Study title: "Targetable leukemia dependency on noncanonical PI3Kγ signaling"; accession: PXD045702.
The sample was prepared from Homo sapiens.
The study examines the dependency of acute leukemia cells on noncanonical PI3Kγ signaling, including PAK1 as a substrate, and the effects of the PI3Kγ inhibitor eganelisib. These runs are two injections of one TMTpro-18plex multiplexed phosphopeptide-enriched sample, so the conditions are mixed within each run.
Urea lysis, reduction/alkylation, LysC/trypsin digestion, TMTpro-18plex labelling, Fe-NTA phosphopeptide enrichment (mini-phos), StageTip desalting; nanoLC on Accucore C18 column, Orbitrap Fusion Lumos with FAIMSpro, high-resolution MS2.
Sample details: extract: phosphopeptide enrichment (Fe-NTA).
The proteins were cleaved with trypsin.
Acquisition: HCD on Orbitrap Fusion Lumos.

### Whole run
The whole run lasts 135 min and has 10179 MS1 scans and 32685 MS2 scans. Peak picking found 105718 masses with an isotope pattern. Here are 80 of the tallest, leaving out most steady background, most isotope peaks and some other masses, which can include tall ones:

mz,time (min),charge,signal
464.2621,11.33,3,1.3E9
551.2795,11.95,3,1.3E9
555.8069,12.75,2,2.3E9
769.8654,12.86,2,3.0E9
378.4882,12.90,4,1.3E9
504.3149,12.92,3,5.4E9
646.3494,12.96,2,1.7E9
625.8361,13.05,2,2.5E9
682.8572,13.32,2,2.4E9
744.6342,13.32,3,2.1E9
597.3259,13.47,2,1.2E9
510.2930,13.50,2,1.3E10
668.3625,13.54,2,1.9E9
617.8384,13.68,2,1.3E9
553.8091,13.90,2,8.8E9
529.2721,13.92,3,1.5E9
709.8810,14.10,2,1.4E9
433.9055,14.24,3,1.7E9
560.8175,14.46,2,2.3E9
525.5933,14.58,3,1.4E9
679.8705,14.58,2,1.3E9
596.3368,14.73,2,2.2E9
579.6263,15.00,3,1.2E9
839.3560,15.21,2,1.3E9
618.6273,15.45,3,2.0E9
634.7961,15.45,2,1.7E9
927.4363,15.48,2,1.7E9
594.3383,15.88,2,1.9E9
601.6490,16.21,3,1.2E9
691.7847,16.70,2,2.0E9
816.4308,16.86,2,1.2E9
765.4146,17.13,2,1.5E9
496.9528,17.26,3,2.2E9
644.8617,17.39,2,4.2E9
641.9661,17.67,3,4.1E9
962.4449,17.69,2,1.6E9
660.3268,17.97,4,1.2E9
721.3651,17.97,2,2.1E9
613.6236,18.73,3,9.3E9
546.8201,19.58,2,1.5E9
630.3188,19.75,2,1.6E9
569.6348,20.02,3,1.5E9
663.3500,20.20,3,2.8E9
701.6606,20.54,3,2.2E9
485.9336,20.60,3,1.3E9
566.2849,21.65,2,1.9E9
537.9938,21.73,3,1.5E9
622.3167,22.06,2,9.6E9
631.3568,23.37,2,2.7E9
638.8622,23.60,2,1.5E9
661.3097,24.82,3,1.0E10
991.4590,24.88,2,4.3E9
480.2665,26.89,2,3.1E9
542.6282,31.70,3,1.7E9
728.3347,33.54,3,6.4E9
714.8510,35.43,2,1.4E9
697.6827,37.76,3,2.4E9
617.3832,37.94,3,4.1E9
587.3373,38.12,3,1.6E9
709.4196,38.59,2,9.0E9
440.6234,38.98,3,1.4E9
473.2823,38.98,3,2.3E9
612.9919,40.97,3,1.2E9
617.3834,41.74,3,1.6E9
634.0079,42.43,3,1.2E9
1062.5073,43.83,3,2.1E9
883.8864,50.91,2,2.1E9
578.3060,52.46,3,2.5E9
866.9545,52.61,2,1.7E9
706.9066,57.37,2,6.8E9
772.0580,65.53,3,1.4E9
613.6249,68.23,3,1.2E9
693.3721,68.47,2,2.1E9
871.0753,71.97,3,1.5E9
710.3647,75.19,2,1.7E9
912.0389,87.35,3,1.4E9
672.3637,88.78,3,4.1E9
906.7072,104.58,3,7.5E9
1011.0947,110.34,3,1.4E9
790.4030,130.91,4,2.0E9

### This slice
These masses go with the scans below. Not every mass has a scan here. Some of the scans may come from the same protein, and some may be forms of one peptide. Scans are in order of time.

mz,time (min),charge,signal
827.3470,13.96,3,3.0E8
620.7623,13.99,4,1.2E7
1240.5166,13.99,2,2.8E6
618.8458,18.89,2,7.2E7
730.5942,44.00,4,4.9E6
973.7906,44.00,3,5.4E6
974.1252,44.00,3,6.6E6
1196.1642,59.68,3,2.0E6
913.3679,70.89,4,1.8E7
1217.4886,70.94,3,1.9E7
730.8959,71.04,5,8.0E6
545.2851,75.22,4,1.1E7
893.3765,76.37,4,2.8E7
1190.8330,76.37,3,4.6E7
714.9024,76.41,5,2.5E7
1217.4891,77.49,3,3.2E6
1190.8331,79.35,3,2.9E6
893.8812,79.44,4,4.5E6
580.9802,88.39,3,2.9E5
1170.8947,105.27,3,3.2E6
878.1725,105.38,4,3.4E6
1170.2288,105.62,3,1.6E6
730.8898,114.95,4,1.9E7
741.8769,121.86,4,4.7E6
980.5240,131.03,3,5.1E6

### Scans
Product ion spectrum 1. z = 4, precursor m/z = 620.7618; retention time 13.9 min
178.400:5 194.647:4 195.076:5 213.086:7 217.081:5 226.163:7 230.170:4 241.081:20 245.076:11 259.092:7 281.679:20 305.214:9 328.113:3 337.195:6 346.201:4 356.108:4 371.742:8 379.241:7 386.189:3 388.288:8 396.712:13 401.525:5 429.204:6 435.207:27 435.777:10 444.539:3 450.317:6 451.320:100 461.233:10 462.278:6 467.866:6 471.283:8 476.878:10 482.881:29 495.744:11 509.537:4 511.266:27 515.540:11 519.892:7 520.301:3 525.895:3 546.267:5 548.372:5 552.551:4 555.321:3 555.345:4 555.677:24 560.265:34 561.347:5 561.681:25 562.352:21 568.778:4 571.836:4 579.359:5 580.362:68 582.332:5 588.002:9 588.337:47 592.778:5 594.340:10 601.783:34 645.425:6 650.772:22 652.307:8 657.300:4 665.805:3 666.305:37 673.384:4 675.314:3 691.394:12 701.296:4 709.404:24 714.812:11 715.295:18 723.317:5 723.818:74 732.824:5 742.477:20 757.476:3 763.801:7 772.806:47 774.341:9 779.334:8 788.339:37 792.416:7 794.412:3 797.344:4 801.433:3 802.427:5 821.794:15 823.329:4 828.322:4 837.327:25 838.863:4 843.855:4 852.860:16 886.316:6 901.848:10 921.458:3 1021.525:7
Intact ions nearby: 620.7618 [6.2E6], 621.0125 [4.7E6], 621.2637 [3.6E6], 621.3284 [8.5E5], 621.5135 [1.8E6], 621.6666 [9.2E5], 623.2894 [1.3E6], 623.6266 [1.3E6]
Marked peaks: 451.320 = y_1+; 226.163 = y_1++; 580.362 = y_2+; 709.404 = y_3+; 792.416 = b_4+; 396.712 = b_4++; 921.458 = b_5+; 461.233 = b_5++; 821.794 = b_10++; 886.316 = b_11++; 562.352 = y_2-H2O+; 281.679 = y_2-H2O++; 691.394 = y_3-H2O+; 346.201 = y_3-H2O++; 495.744 = b_6-H3PO4++; 560.265 = b_7-H3PO4++; 650.772 = b_8-H3PO4++; 715.295 = b_9-H3PO4++; 772.806 = b_10-H3PO4++; 837.327 = b_11-H3PO4++; 901.848 = b_12-H3PO4++; 305.214 = intact tag
Potential peptides:
#1 (+304.21)-RSEDES(+79.97)ET(+79.97)EDEEEK(+304.21) | 0.99
Source protein: DNA replication licensing factor MCM3 (MCM3, P25205)

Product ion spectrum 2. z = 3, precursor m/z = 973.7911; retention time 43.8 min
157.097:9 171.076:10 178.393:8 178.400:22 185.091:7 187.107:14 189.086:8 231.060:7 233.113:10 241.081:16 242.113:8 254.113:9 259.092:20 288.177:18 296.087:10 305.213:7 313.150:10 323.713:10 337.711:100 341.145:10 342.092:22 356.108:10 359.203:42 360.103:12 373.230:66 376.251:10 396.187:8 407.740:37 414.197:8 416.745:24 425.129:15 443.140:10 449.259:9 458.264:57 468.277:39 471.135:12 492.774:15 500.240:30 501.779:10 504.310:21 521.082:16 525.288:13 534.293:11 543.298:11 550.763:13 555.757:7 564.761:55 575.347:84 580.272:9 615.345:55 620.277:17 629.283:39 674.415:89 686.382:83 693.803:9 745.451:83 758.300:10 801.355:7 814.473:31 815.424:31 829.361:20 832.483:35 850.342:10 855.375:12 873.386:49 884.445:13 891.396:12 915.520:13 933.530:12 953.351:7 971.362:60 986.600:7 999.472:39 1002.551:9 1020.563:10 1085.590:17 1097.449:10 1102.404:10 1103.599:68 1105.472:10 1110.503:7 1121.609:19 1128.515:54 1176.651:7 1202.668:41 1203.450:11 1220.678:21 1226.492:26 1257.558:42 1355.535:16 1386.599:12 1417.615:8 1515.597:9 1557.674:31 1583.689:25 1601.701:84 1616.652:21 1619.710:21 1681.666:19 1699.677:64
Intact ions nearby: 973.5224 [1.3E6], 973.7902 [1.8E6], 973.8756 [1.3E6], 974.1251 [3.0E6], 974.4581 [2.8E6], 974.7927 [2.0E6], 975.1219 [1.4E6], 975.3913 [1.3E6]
Marked peaks: 359.203 = y_3+; 971.362 = y_8+; 1102.404 = y_9+; 1203.450 = y_10+; 1515.597 = y_13+; 758.300 = y_13++; 1699.677 = y_15+; 850.342 = y_15++; 376.251 = b_1+; 504.310 = b_2+; 575.347 = b_3+; 674.415 = b_4+; 745.451 = b_5+; 832.483 = b_6+; 933.530 = b_7+; 1020.563 = b_8+; 1121.609 = b_9+; 1220.678 = b_10+; 873.386 = y_8-H3PO4+; 953.351 = y_8-H2O+; 1105.472 = y_10-H3PO4+; 1417.615 = y_13-H3PO4+; 1601.701 = y_15-H3PO4+; 1681.666 = y_15-H2O+; 801.355 = y_15-H3PO4++; 814.473 = b_6-H2O+; 915.520 = b_7-H2O+; 1002.551 = b_8-H2O+; 1103.599 = b_9-H2O+; 1202.668 = b_10-H2O+; 313.150 = internal PSQ; 414.197 = internal PSQT; 305.213 = intact tag
Potential peptides:
#1 (+304.21)-AQAVASTSTVPSPSQTMPSC(+57.02)TS(+79.97)PSR | 0.90
#2 (+304.21)-AQAVASTSTVPSPSQTMPSC(+57.02)T(+79.97)SPSR | 0.05
Same sequence; the site is what is uncertain.
Source protein: AN1-type zinc finger protein 2B (ZFAND2B, Q8WV99)

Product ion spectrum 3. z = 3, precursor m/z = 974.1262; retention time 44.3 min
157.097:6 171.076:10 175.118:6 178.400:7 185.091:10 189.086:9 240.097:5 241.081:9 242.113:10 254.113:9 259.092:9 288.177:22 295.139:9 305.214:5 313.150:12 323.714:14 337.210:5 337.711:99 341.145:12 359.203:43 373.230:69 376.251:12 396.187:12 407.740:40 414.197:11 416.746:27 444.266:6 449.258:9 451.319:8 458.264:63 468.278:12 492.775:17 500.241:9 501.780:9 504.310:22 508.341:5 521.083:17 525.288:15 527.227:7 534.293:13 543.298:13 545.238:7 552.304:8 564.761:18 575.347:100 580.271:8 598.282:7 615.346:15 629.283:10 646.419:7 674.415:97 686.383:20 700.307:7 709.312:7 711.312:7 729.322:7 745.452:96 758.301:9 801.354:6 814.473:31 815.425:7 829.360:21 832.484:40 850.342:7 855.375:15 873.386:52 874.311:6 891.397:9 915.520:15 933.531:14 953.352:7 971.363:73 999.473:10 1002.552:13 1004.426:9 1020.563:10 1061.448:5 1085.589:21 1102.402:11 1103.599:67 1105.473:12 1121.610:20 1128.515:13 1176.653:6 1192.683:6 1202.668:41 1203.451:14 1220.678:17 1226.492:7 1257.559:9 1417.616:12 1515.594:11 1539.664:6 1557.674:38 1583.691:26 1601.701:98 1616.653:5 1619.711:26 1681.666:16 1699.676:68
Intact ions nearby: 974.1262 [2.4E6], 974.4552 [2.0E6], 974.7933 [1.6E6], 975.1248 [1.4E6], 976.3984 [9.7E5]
Marked peaks: 175.118 = y_1+; 359.203 = y_3+; 874.311 = y_7+; 971.363 = y_8+; 1102.402 = y_9+; 1203.451 = y_10+; 1515.594 = y_13+; 758.301 = y_13++; 1699.676 = y_15+; 850.342 = y_15++; 376.251 = b_1+; 504.310 = b_2+; 575.347 = b_3+; 674.415 = b_4+; 745.452 = b_5+; 832.484 = b_6+; 933.531 = b_7+; 1020.563 = b_8+; 1121.610 = b_9+; 1220.678 = b_10+; 873.386 = y_8-H3PO4+; 953.352 = y_8-H2O+; 1004.426 = y_9-H3PO4+; 1105.473 = y_10-H3PO4+; 1417.616 = y_13-H3PO4+; 709.312 = y_13-H3PO4++; 1601.701 = y_15-H3PO4+; 1681.666 = y_15-H2O+; 801.354 = y_15-H3PO4++; 814.473 = b_6-H2O+; 915.520 = b_7-H2O+; 1002.552 = b_8-H2O+; 1103.599 = b_9-H2O+; 1202.668 = b_10-H2O+; 646.419 = a_4+; 1192.683 = a_10+; 157.097 = internal PS-CO; 171.076 = internal ST-H2O; 185.091 = internal PS; 189.086 = internal ST; 295.139 = internal PSQ-H2O; 313.150 = internal PSQ; 414.197 = internal PSQT; 545.238 = internal PSQTM; 598.282 = internal PSPSQT; 305.214 = intact tag
Potential peptides:
#1 (+304.21)-AQAVASTSTVPSPSQTMPSC(+57.02)TS(+79.97)PSR via the M+1 peak | 0.90
#2 (+304.21)-AQAVASTSTVPSPSQTMPSC(+57.02)T(+79.97)SPSR via the M+1 peak | 0.05
Same sequence; the site is what is uncertain.
Source protein: AN1-type zinc finger protein 2B (ZFAND2B, Q8WV99)

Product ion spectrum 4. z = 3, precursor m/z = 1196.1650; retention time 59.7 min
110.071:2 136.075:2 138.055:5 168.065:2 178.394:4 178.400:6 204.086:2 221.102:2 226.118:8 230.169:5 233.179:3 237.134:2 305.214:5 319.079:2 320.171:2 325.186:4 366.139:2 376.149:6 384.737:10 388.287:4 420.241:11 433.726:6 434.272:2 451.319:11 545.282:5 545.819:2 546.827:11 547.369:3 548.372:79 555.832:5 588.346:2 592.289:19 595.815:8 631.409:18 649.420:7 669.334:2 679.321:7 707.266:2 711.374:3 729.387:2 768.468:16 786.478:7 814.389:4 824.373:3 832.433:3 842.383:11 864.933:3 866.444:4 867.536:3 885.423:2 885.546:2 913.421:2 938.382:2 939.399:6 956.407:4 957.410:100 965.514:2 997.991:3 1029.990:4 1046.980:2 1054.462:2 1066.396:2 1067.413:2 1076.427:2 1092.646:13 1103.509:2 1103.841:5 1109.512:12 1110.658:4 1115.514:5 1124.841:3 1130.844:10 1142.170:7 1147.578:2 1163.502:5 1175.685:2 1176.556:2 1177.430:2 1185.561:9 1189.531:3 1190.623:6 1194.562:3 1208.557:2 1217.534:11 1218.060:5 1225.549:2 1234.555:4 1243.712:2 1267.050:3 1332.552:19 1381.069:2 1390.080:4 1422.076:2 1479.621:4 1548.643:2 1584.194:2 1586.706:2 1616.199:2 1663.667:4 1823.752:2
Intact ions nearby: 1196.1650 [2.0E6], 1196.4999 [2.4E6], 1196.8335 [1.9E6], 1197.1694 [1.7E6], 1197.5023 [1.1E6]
Marked peaks: 451.319 = y_1+; 548.372 = y_2+; 729.387 = y_3+; 866.444 = y_4+; 433.726 = y_4++; 965.514 = y_5+; 1190.623 = y_7+; 595.815 = y_7++; 669.334 = y_8++; 913.421 = y_12++; 420.241 = b_1+; 592.289 = b_3+; 679.321 = b_4+; 842.383 = b_5+; 957.410 = b_6+; 1054.462 = b_7+; 1217.534 = b_8+; 1332.552 = b_9+; 1479.621 = b_10+; 631.409 = y_3-H3PO4+; 711.374 = y_3-H2O+; 768.468 = y_4-H3PO4+; 384.737 = y_4-H3PO4++; 867.536 = y_5-H3PO4+; 434.272 = y_5-H3PO4++; 1092.646 = y_7-H3PO4+; 546.827 = y_7-H3PO4++; 824.373 = b_5-H2O+; 939.399 = b_6-H2O+; 1548.643 = b_11-H3PO4+; 1663.667 = b_12-H3PO4+; 814.389 = a_5+; 1189.531 = a_8+; 1163.502 = p-H3PO4+++; 226.118 = internal PQ; 237.134 = internal VH; 319.079 = internal HT(+79.97); 325.186 = internal PQV; 376.149 = internal YDP; 110.071 = imm. H; 136.075 = imm. Y; 305.214 = intact tag
Potential peptides:
#1 (+304.21)-DGDSYDPYDFS(+79.97)DTEEEM(+15.99)PQVHT(+79.97)PK(+304.21) | 0.95
Source protein: DNA replication licensing factor MCM3 (MCM3, P25205)

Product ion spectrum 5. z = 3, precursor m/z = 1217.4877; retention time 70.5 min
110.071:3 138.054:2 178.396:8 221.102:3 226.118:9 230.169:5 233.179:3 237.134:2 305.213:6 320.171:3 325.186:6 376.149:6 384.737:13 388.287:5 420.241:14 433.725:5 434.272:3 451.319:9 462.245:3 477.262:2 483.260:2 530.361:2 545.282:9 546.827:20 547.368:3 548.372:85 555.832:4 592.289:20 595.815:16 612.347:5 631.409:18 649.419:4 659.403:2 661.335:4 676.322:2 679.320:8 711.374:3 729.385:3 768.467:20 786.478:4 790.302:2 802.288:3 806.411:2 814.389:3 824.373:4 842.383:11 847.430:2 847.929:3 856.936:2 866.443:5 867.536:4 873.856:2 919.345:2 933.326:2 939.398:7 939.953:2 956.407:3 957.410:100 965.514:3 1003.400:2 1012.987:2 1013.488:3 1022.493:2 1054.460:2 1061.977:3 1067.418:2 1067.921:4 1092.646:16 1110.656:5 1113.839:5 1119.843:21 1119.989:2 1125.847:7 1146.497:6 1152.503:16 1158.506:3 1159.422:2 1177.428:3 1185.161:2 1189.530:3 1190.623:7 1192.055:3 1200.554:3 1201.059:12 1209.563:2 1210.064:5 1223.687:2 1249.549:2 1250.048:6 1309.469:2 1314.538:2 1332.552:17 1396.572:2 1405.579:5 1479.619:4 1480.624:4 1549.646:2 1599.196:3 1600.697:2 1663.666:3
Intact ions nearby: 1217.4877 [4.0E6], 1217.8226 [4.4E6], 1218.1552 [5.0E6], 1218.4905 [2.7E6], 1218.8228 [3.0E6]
Compared with scan 4, the neutral mass is about 63.97 Da heavier. The peaks in common include that scan's y_1+, y_2+, y_3+, y_4+, y_4++, y_5+, y_7+ and y_7++.
Marked peaks: 451.319 = y_1+; 548.372 = y_2+; 729.385 = y_3+; 866.443 = y_4+; 433.725 = y_4++; 965.514 = y_5+; 483.260 = y_5++; 1190.623 = y_7+; 595.815 = y_7++; 661.335 = y_8++; 420.241 = b_1+; 477.262 = b_2+; 592.289 = b_3+; 679.320 = b_4+; 842.383 = b_5+; 957.410 = b_6+; 1054.460 = b_7+; 1332.552 = b_9+; 1479.619 = b_10+; 530.361 = y_2-H2O+; 631.409 = y_3-H3PO4+; 711.374 = y_3-H2O+; 768.467 = y_4-H3PO4+; 384.737 = y_4-H3PO4++; 867.536 = y_5-H3PO4+; 434.272 = y_5-H3PO4++; 1092.646 = y_7-H3PO4+; 546.827 = y_7-H3PO4++; 1223.687 = y_8-H3PO4+; 612.347 = y_8-H3PO4++; 824.373 = b_5-H2O+; 939.398 = b_6-H2O+; 1314.538 = b_9-H2O+; 1663.666 = b_12-H3PO4+; 814.389 = a_5+; 226.118 = internal PQ; 237.134 = internal VH; 325.186 = internal PQV; 376.149 = internal YDP; 462.245 = internal PQVH; 110.071 = imm. H; 305.213 = intact tag; 1480.624 = b_10+ iso1
Potential peptides:
#1 (+304.21)-DGDSYDPYDFS(+79.97)DT(+79.97)EEEMPQVHT(+79.97)PK(+304.21) | 0.95
Source protein: DNA replication licensing factor MCM3 (MCM3, P25205)

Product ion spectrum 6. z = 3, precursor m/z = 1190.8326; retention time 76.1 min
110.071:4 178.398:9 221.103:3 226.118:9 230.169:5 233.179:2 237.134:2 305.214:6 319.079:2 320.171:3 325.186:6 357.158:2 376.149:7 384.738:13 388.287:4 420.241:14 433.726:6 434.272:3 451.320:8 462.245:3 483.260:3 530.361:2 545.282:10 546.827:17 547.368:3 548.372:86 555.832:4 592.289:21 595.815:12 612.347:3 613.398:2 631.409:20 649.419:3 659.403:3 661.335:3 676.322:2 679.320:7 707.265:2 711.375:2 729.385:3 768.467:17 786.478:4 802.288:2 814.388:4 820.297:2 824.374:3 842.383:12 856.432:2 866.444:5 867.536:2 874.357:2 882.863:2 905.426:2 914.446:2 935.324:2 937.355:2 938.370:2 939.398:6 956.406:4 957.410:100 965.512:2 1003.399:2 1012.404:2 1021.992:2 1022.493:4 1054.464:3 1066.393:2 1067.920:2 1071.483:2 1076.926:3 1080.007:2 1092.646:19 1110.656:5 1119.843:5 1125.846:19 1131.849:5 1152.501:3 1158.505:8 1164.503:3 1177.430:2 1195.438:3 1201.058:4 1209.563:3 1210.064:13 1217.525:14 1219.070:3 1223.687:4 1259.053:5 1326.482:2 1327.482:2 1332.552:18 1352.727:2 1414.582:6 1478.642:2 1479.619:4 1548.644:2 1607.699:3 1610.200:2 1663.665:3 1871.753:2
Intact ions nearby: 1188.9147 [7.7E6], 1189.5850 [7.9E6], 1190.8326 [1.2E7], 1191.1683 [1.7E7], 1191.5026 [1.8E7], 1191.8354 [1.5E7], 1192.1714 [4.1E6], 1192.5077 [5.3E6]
Compared with scan 5, the neutral mass is about 79.97 Da lighter. The peaks in common include that scan's y_2+, y_3+, y_4+, y_4++, y_5+, y_5++, y_7++ and y_8++.
Marked peaks: 451.320 = y_1+; 548.372 = y_2+; 729.385 = y_3+; 866.444 = y_4+; 433.726 = y_4++; 965.512 = y_5+; 483.260 = y_5++; 595.815 = y_7++; 661.335 = y_8++; 905.426 = y_12++; 420.241 = b_1+; 592.289 = b_3+; 679.320 = b_4+; 842.383 = b_5+; 957.410 = b_6+; 1054.464 = b_7+; 1217.525 = b_8+; 1332.552 = b_9+; 1479.619 = b_10+; 530.361 = y_2-H2O+; 631.409 = y_3-H3PO4+; 711.375 = y_3-H2O+; 768.467 = y_4-H3PO4+; 384.738 = y_4-H3PO4++; 867.536 = y_5-H3PO4+; 434.272 = y_5-H3PO4++; 1092.646 = y_7-H3PO4+; 546.827 = y_7-H3PO4++; 1223.687 = y_8-H3PO4+; 612.347 = y_8-H3PO4++; 1352.727 = y_9-H3PO4+; 856.432 = y_12-H3PO4++; 824.374 = b_5-H2O+; 939.398 = b_6-H2O+; 1548.644 = b_11-H3PO4+; 1663.665 = b_12-H3PO4+; 814.388 = a_5+; 226.118 = internal PQ; 237.134 = internal VH; 319.079 = internal HT(+79.97); 325.186 = internal PQV; 357.158 = internal MPQ; 376.149 = internal YDP; 462.245 = internal PQVH; 110.071 = imm. H; 305.214 = intact tag
Potential peptides:
#1 (+304.21)-DGDSYDPYDFS(+79.97)DTEEEMPQVHT(+79.97)PK(+304.21) | 0.98
Source protein: DNA replication licensing factor MCM3 (MCM3, P25205)

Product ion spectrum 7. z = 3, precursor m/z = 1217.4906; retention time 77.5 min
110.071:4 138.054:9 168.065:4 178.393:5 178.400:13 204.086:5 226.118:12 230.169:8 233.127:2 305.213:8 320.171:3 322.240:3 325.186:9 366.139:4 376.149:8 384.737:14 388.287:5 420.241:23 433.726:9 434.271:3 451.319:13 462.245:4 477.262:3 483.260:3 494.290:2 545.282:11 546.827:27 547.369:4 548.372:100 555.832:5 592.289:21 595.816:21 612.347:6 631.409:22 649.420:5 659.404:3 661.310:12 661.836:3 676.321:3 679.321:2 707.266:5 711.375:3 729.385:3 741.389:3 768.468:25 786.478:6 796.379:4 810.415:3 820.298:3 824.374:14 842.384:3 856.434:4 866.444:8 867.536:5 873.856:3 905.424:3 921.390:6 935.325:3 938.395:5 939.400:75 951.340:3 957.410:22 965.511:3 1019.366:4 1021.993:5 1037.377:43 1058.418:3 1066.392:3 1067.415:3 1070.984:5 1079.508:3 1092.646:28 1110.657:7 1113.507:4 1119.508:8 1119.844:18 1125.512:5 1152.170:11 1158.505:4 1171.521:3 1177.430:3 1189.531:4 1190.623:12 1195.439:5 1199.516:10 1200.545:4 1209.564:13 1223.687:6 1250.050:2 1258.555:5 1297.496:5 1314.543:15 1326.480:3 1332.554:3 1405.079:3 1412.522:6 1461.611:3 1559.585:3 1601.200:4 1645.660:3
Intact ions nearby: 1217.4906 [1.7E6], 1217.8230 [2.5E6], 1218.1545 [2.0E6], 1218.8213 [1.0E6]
The same precursor as scan 5, but 7 min later. A modification may sit on another residue here, which would move the fragments between the two sites. Shared peaks include scan 5's y_2+, y_3+, y_4+, y_4++, y_5+, y_5++, y_7+ and y_7++.
Marked peaks: 451.319 = y_1+; 548.372 = y_2+; 729.385 = y_3+; 866.444 = y_4+; 433.726 = y_4++; 965.511 = y_5+; 483.260 = y_5++; 1190.623 = y_7+; 595.816 = y_7++; 905.424 = y_12++; 420.241 = b_1+; 477.262 = b_2+; 592.289 = b_3+; 1037.377 = b_6+; 1297.496 = b_8+; 1412.522 = b_9+; 1559.585 = b_10+; 631.409 = y_3-H3PO4+; 711.375 = y_3-H2O+; 768.468 = y_4-H3PO4+; 384.737 = y_4-H3PO4++; 867.536 = y_5-H3PO4+; 434.271 = y_5-H3PO4++; 1092.646 = y_7-H3PO4+; 546.827 = y_7-H3PO4++; 1223.687 = y_8-H3PO4+; 612.347 = y_8-H3PO4++; 741.389 = y_10-H3PO4++; 856.434 = y_12-H3PO4++; 1070.984 = y_15-H3PO4++; 1258.555 = y_18-H3PO4++; 661.310 = b_4-H3PO4+; 824.374 = b_5-H3PO4+; 939.400 = b_6-H3PO4+; 1019.366 = b_6-H2O+; 1199.516 = b_8-H3PO4+; 1314.543 = b_9-H3PO4+; 1461.611 = b_10-H3PO4+; 226.118 = internal PQ; 325.186 = internal PQV; 376.149 = internal YDP; 462.245 = internal PQVH; 110.071 = imm. H; 305.213 = intact tag
Potential peptides:
#1 (+304.21)-DGDS(+79.97)YDPYDFS(+79.97)DTEEEMPQVHT(+79.97)PK(+304.21) | 0.95
Source protein: DNA replication licensing factor MCM3 (MCM3, P25205)

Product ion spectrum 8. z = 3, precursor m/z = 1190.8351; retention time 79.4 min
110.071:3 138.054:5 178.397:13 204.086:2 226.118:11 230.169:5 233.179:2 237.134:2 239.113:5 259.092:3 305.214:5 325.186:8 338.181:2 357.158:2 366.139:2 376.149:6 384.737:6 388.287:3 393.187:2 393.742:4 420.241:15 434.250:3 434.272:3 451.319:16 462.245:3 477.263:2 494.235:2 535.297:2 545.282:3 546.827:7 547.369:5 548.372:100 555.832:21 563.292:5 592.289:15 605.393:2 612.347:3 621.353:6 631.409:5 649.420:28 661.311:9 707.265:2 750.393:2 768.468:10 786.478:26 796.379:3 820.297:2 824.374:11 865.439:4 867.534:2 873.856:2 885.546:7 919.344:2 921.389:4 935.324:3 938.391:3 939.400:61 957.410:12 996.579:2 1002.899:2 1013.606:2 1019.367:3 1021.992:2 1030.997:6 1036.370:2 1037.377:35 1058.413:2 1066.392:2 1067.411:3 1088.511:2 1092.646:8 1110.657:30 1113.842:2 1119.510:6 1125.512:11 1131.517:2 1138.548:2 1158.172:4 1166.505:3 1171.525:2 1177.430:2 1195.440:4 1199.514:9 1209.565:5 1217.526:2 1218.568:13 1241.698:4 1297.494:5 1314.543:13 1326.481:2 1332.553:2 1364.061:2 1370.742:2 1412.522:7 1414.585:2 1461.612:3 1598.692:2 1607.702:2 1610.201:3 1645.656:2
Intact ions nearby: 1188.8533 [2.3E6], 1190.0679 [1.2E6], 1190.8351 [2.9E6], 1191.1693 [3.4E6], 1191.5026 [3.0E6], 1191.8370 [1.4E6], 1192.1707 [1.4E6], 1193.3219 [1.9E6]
Same precursor as scan 6, but 3 min later. A modification may sit on another residue here, which would move the fragments between the two sites. Recurring here: scan 6's b_1+, b_3+, y_1+ and y_2+.
Marked peaks: 451.319 = y_1+; 548.372 = y_2+; 649.420 = y_3+; 786.478 = y_4+; 393.742 = y_4++; 885.546 = y_5+; 1013.606 = y_6+; 1110.657 = y_7+; 555.832 = y_7++; 1241.698 = y_8+; 621.353 = y_8++; 1370.742 = y_9+; 750.393 = y_10++; 865.439 = y_12++; 420.241 = b_1+; 477.263 = b_2+; 592.289 = b_3+; 1037.377 = b_6+; 1297.494 = b_8+; 1412.522 = b_9+; 631.409 = y_3-H2O+; 768.468 = y_4-H2O+; 384.737 = y_4-H2O++; 867.534 = y_5-H2O+; 434.272 = y_5-H2O++; 996.579 = y_6-NH3+; 1092.646 = y_7-H2O+; 546.827 = y_7-H2O++; 612.347 = y_8-H2O++; 1030.997 = y_15-H3PO4++; 1088.511 = y_16-H3PO4++; 1218.568 = y_18-H3PO4++; 661.311 = b_4-H3PO4+; 824.374 = b_5-H3PO4+; 939.400 = b_6-H3PO4+; 1019.367 = b_6-H2O+; 1199.514 = b_8-H3PO4+; 1314.543 = b_9-H3PO4+; 1461.612 = b_10-H3PO4+; 1158.172 = p-H3PO4+++; 226.118 = internal PQ; 237.134 = internal VH; 239.113 = internal HT; 259.092 = internal EE; 325.186 = internal PQV; 338.181 = internal VHT; 357.158 = internal MPQ; 376.149 = internal YDP; 462.245 = internal PQVH; 563.292 = internal PQVHT; 110.071 = imm. H; 305.214 = intact tag
Potential peptides:
#1 (+304.21)-DGDS(+79.97)YDPYDFS(+79.97)DTEEEMPQVHTPK(+304.21) | 0.95
Source protein: DNA replication licensing factor MCM3 (MCM3, P25205)

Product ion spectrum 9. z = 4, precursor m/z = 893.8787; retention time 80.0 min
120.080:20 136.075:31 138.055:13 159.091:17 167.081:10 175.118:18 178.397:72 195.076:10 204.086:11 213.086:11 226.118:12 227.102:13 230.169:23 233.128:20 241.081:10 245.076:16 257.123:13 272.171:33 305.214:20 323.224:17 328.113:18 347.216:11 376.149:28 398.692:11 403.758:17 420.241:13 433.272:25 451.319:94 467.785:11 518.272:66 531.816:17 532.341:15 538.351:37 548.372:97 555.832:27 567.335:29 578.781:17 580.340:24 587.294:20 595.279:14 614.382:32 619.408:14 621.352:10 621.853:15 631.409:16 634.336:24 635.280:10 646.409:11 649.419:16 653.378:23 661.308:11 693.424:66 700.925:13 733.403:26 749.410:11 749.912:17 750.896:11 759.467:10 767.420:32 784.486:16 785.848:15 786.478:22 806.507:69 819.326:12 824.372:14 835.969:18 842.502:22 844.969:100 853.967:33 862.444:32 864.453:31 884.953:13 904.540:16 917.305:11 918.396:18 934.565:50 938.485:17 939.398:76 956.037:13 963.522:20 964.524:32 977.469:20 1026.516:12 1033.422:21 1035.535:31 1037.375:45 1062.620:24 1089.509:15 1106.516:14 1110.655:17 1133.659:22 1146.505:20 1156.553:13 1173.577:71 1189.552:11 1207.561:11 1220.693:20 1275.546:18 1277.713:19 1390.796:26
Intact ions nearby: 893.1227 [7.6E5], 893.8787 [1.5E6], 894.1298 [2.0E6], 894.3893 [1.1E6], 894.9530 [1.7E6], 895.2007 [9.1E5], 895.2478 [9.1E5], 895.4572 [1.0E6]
Marked peaks: 451.319 = y_1+; 548.372 = y_2+; 649.419 = y_3+; 786.478 = y_4+; 1110.655 = y_7+; 555.832 = y_7++; 621.352 = y_8++; 420.241 = b_1+; 1037.375 = b_6+; 631.409 = y_3-H2O+; 661.308 = b_4-H3PO4+; 824.372 = b_5-H3PO4+; 939.398 = b_6-H3PO4+; 376.149 = internal YDP; 120.080 = imm. F; 136.075 = imm. Y; 305.214 = intact tag; 621.853 = y_8++ iso1
Potential peptides:
#1 (+304.21)-DGDS(+79.97)YDPYDFS(+79.97)DTEEEMPQVHTPK(+304.21) via the M+2 peak | 0.60
#2 (+304.21)-DGDS(+79.97)YDPYDFSDT(+79.97)EEEMPQVHTPK(+304.21) via the M+2 peak | 0.20
#3 (+304.21)-DGDS(+79.97)YDPY(+79.97)DFSDTEEEMPQVHTPK(+304.21) via the M+2 peak | 0.10
Same sequence; the site is what is uncertain.
Source protein: DNA replication licensing factor MCM3 (MCM3, P25205)

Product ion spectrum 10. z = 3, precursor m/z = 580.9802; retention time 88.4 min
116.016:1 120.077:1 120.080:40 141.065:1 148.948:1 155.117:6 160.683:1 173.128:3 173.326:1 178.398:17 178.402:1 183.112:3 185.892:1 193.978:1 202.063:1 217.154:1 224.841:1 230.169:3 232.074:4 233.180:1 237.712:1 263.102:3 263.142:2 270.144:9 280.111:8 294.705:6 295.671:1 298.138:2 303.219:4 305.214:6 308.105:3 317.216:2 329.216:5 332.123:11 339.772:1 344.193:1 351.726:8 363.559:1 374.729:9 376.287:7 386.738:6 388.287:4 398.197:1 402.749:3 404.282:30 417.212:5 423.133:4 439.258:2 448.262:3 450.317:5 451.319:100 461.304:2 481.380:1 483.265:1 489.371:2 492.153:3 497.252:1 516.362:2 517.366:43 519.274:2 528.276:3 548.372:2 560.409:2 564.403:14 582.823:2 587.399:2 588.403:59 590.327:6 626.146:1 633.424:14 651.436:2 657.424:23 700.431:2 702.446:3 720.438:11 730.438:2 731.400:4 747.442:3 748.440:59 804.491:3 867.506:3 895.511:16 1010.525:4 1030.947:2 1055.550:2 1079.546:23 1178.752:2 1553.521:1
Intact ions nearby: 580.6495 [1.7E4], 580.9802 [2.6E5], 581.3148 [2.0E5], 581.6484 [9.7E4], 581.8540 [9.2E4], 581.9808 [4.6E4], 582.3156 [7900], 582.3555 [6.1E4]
Marked peaks: 451.319 = y_1+; 564.403 = y_2+; 731.400 = y_3+; 497.252 = y_5++; 404.282 = b_1+; 517.366 = b_2+; 588.403 = b_3+; 748.440 = b_4+; 1010.525 = b_6+; 633.424 = y_3-H3PO4+; 317.216 = y_3-H3PO4++; 374.729 = y_4-H3PO4++; 448.262 = y_5-H3PO4++; 1055.550 = y_6-H3PO4+; 528.276 = y_6-H3PO4++; 1079.546 = b_7-H3PO4+; 376.287 = a_1+; 489.371 = a_2+; 560.409 = a_3+; 720.438 = a_4+; 232.074 = internal AC(+57.02); 263.102 = internal FD; 280.111 = internal C(+57.02)F-CO; 308.105 = internal C(+57.02)F; 423.133 = internal C(+57.02)FD; 120.080 = imm. F; 305.214 = intact tag
Potential peptides:
#1 (+304.21)-VIAC(+57.02)FDS(+79.97)LK(+304.21) | 0.99
Source protein: Muscleblind-like protein 1 (MBNL1, Q9NR56) (or a close relative)

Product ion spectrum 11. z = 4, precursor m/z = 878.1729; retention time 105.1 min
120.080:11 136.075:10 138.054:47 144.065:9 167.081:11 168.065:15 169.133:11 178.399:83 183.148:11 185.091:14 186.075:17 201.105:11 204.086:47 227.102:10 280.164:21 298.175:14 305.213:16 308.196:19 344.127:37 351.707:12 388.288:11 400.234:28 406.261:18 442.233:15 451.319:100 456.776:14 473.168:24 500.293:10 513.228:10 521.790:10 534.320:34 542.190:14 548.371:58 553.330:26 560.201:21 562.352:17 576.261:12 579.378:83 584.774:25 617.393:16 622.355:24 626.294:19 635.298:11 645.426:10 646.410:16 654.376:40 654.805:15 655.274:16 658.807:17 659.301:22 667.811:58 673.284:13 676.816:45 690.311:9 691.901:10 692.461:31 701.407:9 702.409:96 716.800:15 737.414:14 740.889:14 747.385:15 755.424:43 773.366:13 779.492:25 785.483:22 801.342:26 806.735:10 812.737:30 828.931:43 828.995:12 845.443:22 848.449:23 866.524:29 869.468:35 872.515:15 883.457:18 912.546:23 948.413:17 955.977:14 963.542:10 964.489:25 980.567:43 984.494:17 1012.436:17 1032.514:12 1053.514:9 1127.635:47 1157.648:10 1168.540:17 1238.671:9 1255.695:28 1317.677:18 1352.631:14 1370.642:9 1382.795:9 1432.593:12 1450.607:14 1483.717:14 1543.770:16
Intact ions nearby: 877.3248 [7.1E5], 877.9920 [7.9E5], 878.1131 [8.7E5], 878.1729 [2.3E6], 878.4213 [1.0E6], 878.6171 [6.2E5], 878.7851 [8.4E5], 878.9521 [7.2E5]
Marked peaks: 451.319 = y_1+; 579.378 = y_2+; 692.461 = y_3+; 779.492 = y_4+; 866.524 = y_5+; 980.567 = y_6+; 1127.635 = y_7+; 1255.695 = y_8+; 964.489 = y_14++; 406.261 = b_1+; 553.330 = b_2+; 654.376 = b_3+; 755.424 = b_4+; 869.468 = b_5+; 984.494 = b_6+; 562.352 = y_2-NH3+; 963.542 = y_6-NH3+; 1238.671 = y_8-NH3+; 955.977 = y_14-NH3++; 737.414 = b_4-H2O+; 1053.514 = b_7-H3PO4+; 1168.540 = b_8-H3PO4+; 1370.642 = b_10-H3PO4+; 1450.607 = b_10-H2O+; 1483.717 = b_11-H3PO4+; 344.127 = internal PMD; 473.168 = internal PMDE; 560.201 = internal PMDES; 673.284 = internal PMDESL; 120.080 = imm. F; 305.213 = intact tag
Potential peptides:
#1 (+304.21)-TFTTNDS(+79.97)DTTIPMDESLQFNSSLQK(+304.21) via the M+1 peak | 0.98
Source protein: Golgi SNAP receptor complex member 2 (GOSR2, O14653)

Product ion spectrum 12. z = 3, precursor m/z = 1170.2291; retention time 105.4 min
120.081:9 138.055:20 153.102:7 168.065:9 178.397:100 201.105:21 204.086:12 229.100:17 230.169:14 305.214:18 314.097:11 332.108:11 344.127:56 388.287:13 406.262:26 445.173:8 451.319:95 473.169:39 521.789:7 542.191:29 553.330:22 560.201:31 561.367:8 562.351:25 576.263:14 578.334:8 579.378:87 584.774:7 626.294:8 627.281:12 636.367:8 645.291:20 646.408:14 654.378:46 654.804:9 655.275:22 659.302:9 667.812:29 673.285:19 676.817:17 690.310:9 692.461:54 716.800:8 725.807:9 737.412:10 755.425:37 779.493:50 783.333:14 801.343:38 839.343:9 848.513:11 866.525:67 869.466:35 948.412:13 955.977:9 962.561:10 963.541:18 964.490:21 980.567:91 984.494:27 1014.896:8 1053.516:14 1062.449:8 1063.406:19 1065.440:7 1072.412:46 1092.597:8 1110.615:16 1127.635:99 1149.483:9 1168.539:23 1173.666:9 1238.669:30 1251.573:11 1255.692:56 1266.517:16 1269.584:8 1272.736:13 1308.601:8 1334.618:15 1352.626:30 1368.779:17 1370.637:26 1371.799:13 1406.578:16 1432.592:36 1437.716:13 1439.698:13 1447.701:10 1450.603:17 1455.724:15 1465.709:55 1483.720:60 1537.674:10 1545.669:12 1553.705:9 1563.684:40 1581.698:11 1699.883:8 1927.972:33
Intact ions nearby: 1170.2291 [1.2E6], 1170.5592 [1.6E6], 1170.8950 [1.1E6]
Marked peaks: 451.319 = y_1+; 579.378 = y_2+; 692.461 = y_3+; 779.493 = y_4+; 866.525 = y_5+; 980.567 = y_6+; 1127.635 = y_7+; 1255.692 = y_8+; 1368.779 = y_9+; 1699.883 = y_12+; 1927.972 = y_14+; 964.490 = y_14++; 406.262 = b_1+; 553.330 = b_2+; 654.378 = b_3+; 755.425 = b_4+; 869.466 = b_5+; 984.494 = b_6+; 1266.517 = b_8+; 1581.698 = b_11+; 561.367 = y_2-H2O+; 562.351 = y_2-NH3+; 848.513 = y_5-H2O+; 962.561 = y_6-H2O+; 963.541 = y_6-NH3+; 1110.615 = y_7-NH3+; 1238.669 = y_8-NH3+; 955.977 = y_14-NH3++; 636.367 = b_3-H2O+; 737.412 = b_4-H2O+; 1053.516 = b_7-H3PO4+; 1168.539 = b_8-H3PO4+; 1269.584 = b_9-H3PO4+; 1370.637 = b_10-H3PO4+; 1450.603 = b_10-H2O+; 1483.720 = b_11-H3PO4+; 1563.684 = b_11-H2O+; 1553.705 = a_11+; 201.105 = internal PM-CO; 229.100 = internal PM; 314.097 = internal DES-H2O; 332.108 = internal DES; 344.127 = internal PMD; 473.169 = internal PMDE; 560.201 = internal PMDES; 673.285 = internal PMDESL; 120.081 = imm. F; 305.214 = intact tag
Potential peptides:
#1 (+304.21)-TFTTNDS(+79.97)DTTIPMDESLQFNSSLQK(+304.21) | 0.99
Source protein: Golgi SNAP receptor complex member 2 (GOSR2, O14653)

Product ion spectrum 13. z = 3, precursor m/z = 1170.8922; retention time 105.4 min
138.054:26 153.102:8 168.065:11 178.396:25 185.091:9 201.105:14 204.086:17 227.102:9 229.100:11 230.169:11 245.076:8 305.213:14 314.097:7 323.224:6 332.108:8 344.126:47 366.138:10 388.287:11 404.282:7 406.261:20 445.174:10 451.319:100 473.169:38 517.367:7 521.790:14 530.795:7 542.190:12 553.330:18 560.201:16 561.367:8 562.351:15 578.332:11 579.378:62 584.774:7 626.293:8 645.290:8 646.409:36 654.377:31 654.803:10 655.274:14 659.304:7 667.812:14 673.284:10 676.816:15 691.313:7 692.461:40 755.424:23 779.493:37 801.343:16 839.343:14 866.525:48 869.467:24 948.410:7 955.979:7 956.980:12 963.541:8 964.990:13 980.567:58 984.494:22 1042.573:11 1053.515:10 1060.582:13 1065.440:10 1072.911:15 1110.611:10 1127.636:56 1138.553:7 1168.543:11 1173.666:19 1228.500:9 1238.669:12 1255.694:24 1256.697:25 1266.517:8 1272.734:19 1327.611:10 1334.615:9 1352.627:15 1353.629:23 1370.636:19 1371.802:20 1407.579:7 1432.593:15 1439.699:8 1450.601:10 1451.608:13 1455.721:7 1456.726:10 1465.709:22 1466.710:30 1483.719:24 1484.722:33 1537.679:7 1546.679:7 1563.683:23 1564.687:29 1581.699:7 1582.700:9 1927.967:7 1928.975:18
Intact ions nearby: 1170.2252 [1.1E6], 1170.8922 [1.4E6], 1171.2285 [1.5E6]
Marked peaks: 451.319 = y_1+; 579.378 = y_2+; 692.461 = y_3+; 779.493 = y_4+; 866.525 = y_5+; 980.567 = y_6+; 1127.636 = y_7+; 1255.694 = y_8+; 1927.967 = y_14+; 406.261 = b_1+; 553.330 = b_2+; 654.377 = b_3+; 755.424 = b_4+; 869.467 = b_5+; 984.494 = b_6+; 1266.517 = b_8+; 1581.699 = b_11+; 561.367 = y_2-H2O+; 562.351 = y_2-NH3+; 963.541 = y_6-NH3+; 1110.611 = y_7-NH3+; 1238.669 = y_8-NH3+; 955.979 = y_14-NH3++; 1053.515 = b_7-H3PO4+; 1168.543 = b_8-H3PO4+; 1370.636 = b_10-H3PO4+; 1450.601 = b_10-H2O+; 1483.719 = b_11-H3PO4+; 1563.683 = b_11-H2O+; 201.105 = internal PM-CO; 229.100 = internal PM; 245.076 = internal DE; 314.097 = internal DES-H2O; 332.108 = internal DES; 344.126 = internal PMD; 473.169 = internal PMDE; 560.201 = internal PMDES; 673.284 = internal PMDESL; 305.213 = intact tag; 1256.697 = y_8+ iso1; 1451.608 = b_10-H2O+ iso1; 1484.722 = b_11-H3PO4+ iso1; 1564.687 = b_11-H2O+ iso1; 1582.700 = b_11+ iso1; 1928.975 = y_14+ iso1
Potential peptides:
#1 (+304.21)-TFTTNDS(+79.97)DTTIPMDESLQFNSSLQK(+304.21) via the M+2 peak | 0.85
#2 (+304.21)-TFTTNDS(+79.97)DTTIPMDESLQ(+0.98)FNSSLQK(+304.21) via the M+1 peak | 0.15
The extra dalton could be deamidation or an isotope peak.
Source protein: Golgi SNAP receptor complex member 2 (GOSR2, O14653)

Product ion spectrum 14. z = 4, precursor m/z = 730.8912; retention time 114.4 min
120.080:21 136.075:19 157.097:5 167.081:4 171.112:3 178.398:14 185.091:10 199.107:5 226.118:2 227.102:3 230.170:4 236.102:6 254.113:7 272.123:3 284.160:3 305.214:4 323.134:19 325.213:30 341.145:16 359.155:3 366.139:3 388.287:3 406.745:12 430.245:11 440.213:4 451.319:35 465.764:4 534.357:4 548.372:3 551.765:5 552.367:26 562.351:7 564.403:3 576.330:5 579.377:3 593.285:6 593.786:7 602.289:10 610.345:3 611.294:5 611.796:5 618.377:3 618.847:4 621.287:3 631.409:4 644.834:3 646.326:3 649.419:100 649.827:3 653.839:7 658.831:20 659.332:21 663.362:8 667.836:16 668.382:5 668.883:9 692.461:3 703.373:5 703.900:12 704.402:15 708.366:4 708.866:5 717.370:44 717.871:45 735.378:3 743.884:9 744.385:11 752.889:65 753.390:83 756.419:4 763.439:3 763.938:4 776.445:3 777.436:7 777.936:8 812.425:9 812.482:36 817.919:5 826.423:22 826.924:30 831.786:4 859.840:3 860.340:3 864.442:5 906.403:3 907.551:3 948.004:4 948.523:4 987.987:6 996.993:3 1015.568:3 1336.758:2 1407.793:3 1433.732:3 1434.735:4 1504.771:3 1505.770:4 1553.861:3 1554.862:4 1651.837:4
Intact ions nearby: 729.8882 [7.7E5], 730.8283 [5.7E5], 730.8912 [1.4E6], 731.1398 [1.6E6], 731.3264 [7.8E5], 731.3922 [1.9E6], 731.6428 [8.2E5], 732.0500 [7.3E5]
Marked peaks: 451.319 = y_1+; 552.367 = y_2+; 649.419 = y_3+; 325.213 = y_3++; 812.482 = y_4+; 406.745 = y_4++; 906.403 = b_4+; 611.294 = b_7++; 667.836 = b_8++; 1433.732 = b_9+; 717.370 = b_9++; 1504.771 = b_10+; 752.889 = b_10++; 1651.837 = b_11+; 826.423 = b_11++; 534.357 = y_2-H2O+; 631.409 = y_3-H2O+; 551.765 = b_6-H2O++; 602.289 = b_7-H2O++; 618.847 = b_8-H3PO4++; 658.831 = b_8-H2O++; 668.382 = b_9-H3PO4++; 708.366 = b_9-H2O++; 703.900 = b_10-H3PO4++; 743.884 = b_10-H2O++; 1553.861 = b_11-H3PO4+; 777.436 = b_11-H3PO4++; 996.993 = b_15-NH3++; 157.097 = internal PS-CO; 167.081 = internal PS-H2O; 171.112 = internal VA; 185.091 = internal PS; 199.107 = internal PT; 254.113 = internal PSS-H2O; 272.123 = internal PSS; 359.155 = internal PSSS; 621.287 = internal PSSSVY; 120.080 = imm. F; 136.075 = imm. Y; 305.214 = intact tag; 611.796 = b_7++ iso1; 659.332 = b_8-H2O++ iso1; 704.402 = b_10-H3PO4++ iso1; 708.866 = b_9-H2O++ iso1; 717.871 = b_9++ iso1; 744.385 = b_10-H2O++ iso1; 753.390 = b_10++ iso1; 777.936 = b_11-H3PO4++ iso1; 826.924 = b_11++ iso1; 1434.735 = b_9+ iso1; 1505.770 = b_10+ iso1; 1554.862 = b_11-H3PO4+ iso1
Potential peptides:
#1 (+304.21)-RYS(+79.97)DLTTLVAFPSSSVYPTK(+304.21) | 0.45
#2 (+304.21)-RYSDLT(+79.97)TLVAFPSSSVYPTK(+304.21) | 0.30
#3 (+304.21)-RYSDLTT(+79.97)LVAFPSSSVYPTK(+304.21) | 0.20
Same sequence; the site is what is uncertain.
Source protein: DNA replication licensing factor MCM3 (MCM3, P25205)

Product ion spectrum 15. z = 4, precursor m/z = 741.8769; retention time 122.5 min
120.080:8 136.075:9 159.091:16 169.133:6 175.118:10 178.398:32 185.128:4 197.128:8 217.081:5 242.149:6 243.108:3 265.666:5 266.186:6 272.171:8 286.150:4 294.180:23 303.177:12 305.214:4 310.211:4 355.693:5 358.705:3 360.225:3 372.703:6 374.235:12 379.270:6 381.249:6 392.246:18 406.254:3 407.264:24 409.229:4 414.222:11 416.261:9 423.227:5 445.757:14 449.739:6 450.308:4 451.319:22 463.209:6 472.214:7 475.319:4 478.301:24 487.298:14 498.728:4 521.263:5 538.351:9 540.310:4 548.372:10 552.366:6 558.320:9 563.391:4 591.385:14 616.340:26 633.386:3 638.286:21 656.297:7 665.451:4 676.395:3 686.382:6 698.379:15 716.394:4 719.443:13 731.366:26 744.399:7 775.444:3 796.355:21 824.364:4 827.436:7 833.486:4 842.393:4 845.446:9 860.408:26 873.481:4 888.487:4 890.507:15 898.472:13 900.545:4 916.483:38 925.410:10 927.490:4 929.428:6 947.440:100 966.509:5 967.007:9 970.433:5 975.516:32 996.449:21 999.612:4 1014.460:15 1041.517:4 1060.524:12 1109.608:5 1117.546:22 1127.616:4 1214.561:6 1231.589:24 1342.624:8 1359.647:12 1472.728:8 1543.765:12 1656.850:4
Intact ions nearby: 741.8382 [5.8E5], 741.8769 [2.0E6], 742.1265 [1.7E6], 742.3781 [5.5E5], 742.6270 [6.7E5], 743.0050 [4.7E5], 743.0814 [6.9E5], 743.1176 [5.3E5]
Marked peaks: 175.118 = y_1+; 303.177 = y_2+; 416.261 = y_3+; 487.298 = y_4+; 616.340 = y_5+; 731.366 = y_6+; 860.408 = y_7+; 947.440 = y_8+; 1060.524 = y_9+; 1117.546 = y_10+; 1231.589 = y_11+; 1359.647 = y_12+; 1472.728 = y_13+; 1543.765 = y_14+; 1656.850 = y_15+; 975.516 = y_18++; 472.214 = b_1+; 656.297 = b_3+; 1014.460 = b_6+; 286.150 = y_2-NH3+; 929.428 = y_8-H2O+; 1214.561 = y_11-NH3+; 1342.624 = y_12-NH3+; 966.509 = y_18-H2O++; 967.007 = y_18-NH3++; 558.320 = b_3-H3PO4+; 638.286 = b_3-H2O+; 744.399 = b_4-H3PO4+; 824.364 = b_4-H2O+; 845.446 = b_5-H3PO4+; 925.410 = b_5-H2O+; 916.483 = b_6-H3PO4+; 996.449 = b_6-H2O+; 169.133 = internal PV-CO; 185.128 = internal IA; 197.128 = internal PV; 217.081 = internal SE; 242.149 = internal LQ; 243.108 = internal QN; 294.180 = internal PPV; 310.211 = internal PVI; 381.249 = internal PVIA; 407.264 = internal PPVI; 478.301 = internal PPVIA; 591.385 = internal PPVIAL; 159.091 = imm. W; 305.214 = intact tag
Potential peptides:
#1 (+304.21)-S(+79.97)PSWTAPPVIALQNGLSEDEALQR via the M+1 peak | 0.80
#2 (+304.21)-SPS(+79.97)WTAPPVIALQNGLSEDEALQR via the M+1 peak | 0.15
Same sequence; the site is what is uncertain.
Source protein: AN1-type zinc finger protein 2B (ZFAND2B, Q8WV99)

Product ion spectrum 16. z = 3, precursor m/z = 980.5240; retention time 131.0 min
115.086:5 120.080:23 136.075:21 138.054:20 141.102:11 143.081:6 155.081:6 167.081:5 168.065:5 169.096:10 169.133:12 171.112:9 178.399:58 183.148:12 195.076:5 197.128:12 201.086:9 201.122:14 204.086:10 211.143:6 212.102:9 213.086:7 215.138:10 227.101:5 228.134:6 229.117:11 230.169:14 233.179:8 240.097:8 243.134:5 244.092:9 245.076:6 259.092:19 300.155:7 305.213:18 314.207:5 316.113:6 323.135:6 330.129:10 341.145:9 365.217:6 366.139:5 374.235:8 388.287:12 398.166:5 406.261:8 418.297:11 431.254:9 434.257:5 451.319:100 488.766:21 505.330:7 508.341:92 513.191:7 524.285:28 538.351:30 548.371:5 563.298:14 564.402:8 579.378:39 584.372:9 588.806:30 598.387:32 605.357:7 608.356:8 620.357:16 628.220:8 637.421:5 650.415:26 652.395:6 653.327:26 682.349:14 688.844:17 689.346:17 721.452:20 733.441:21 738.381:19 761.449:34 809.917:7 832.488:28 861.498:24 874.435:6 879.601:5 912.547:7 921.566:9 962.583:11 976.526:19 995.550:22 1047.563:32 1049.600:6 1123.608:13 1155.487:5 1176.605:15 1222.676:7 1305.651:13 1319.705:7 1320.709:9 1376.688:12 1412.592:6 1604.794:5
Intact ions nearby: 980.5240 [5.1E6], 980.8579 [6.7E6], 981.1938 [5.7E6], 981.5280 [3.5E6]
Marked peaks: 451.319 = y_1+; 598.387 = y_2+; 761.449 = y_3+; 832.488 = y_4+; 995.550 = y_5+; 1123.608 = y_6+; 1222.676 = y_7+; 406.261 = b_1+; 505.330 = b_2+; 620.357 = b_3+; 733.441 = b_4+; 861.498 = b_5+; 976.526 = b_6+; 1047.563 = b_7+; 1176.605 = b_8+; 1305.651 = b_9+; 1376.688 = b_10+; 1604.794 = b_12+; 300.155 = internal EAV; 316.113 = internal DAE; 330.129 = internal AEE; 120.080 = imm. F; 136.075 = imm. Y; 305.213 = intact tag
Potential peptides:
#1 (+304.21)-TVDLQDAEEAVELVQYAYFK(+304.21) | 0.99
Source protein: DNA replication licensing factor MCM3 (MCM3, P25205)

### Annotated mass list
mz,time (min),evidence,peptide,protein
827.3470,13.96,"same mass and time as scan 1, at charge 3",(+304.21)-RSEDES(+79.97)ET(+79.97)EDEEEK(+304.21),MCM3
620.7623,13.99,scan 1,(+304.21)-RSEDES(+79.97)ET(+79.97)EDEEEK(+304.21),MCM3
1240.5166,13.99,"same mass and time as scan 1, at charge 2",(+304.21)-RSEDES(+79.97)ET(+79.97)EDEEEK(+304.21),MCM3
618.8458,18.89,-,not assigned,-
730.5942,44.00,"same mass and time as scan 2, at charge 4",(+304.21)-AQAVASTSTVPSPSQTMPSC(+57.02)TS(+79.97)PSR (site uncertain),ZFAND2B
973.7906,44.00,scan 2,(+304.21)-AQAVASTSTVPSPSQTMPSC(+57.02)TS(+79.97)PSR (site uncertain),ZFAND2B
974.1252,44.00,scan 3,(+304.21)-AQAVASTSTVPSPSQTMPSC(+57.02)TS(+79.97)PSR via the M+1 peak (site uncertain),ZFAND2B
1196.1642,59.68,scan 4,(+304.21)-DGDSYDPYDFS(+79.97)DTEEEM(+15.99)PQVHT(+79.97)PK(+304.21),MCM3
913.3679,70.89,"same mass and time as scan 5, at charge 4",(+304.21)-DGDSYDPYDFS(+79.97)DT(+79.97)EEEMPQVHT(+79.97)PK(+304.21),MCM3
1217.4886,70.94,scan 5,(+304.21)-DGDSYDPYDFS(+79.97)DT(+79.97)EEEMPQVHT(+79.97)PK(+304.21),MCM3
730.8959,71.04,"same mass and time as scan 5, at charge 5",(+304.21)-DGDSYDPYDFS(+79.97)DT(+79.97)EEEMPQVHT(+79.97)PK(+304.21),MCM3
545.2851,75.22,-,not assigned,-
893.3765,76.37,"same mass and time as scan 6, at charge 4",(+304.21)-DGDSYDPYDFS(+79.97)DTEEEMPQVHT(+79.97)PK(+304.21),MCM3
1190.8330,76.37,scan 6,(+304.21)-DGDSYDPYDFS(+79.97)DTEEEMPQVHT(+79.97)PK(+304.21),MCM3
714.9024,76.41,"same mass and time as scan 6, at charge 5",(+304.21)-DGDSYDPYDFS(+79.97)DTEEEMPQVHT(+79.97)PK(+304.21),MCM3
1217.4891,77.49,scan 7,(+304.21)-DGDS(+79.97)YDPYDFS(+79.97)DTEEEMPQVHT(+79.97)PK(+304.21),MCM3
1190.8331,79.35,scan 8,(+304.21)-DGDS(+79.97)YDPYDFS(+79.97)DTEEEMPQVHTPK(+304.21),MCM3
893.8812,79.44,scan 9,(+304.21)-DGDS(+79.97)YDPYDFS(+79.97)DTEEEMPQVHTPK(+304.21) via the M+2 peak (site uncertain),MCM3
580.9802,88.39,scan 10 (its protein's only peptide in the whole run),(+304.21)-VIAC(+57.02)FDS(+79.97)LK(+304.21),MBNL1 (or a close relative) (rests on one peptide)
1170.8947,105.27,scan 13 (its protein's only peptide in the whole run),(+304.21)-TFTTNDS(+79.97)DTTIPMDESLQFNSSLQK(+304.21) via the M+2 peak,GOSR2 (rests on one peptide)
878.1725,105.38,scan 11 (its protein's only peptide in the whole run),(+304.21)-TFTTNDS(+79.97)DTTIPMDESLQFNSSLQK(+304.21) via the M+1 peak,GOSR2 (rests on one peptide)
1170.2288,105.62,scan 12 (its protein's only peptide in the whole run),(+304.21)-TFTTNDS(+79.97)DTTIPMDESLQFNSSLQK(+304.21),GOSR2 (rests on one peptide)
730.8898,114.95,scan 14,(+304.21)-RYS(+79.97)DLTTLVAFPSSSVYPTK(+304.21) (site uncertain),MCM3
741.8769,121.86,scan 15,(+304.21)-S(+79.97)PSWTAPPVIALQNGLSEDEALQR via the M+1 peak (site uncertain),ZFAND2B
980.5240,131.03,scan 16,(+304.21)-TVDLQDAEEAVELVQYAYFK(+304.21),MCM3

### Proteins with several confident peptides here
- Scans 1, 4, 5, 6, 7, 8, 9, 14 and 16: 4 peptides of DNA replication licensing factor MCM3 (MCM3, P25205). These scans cover residues 158-177, 636-655, 667-680 and 701-724 of its 808 residues.
- Scans 2, 3 and 15: 2 peptides of AN1-type zinc finger protein 2B (ZFAND2B, Q8WV99). These scans cover residues 152-176 and 181-204 of its 257 residues.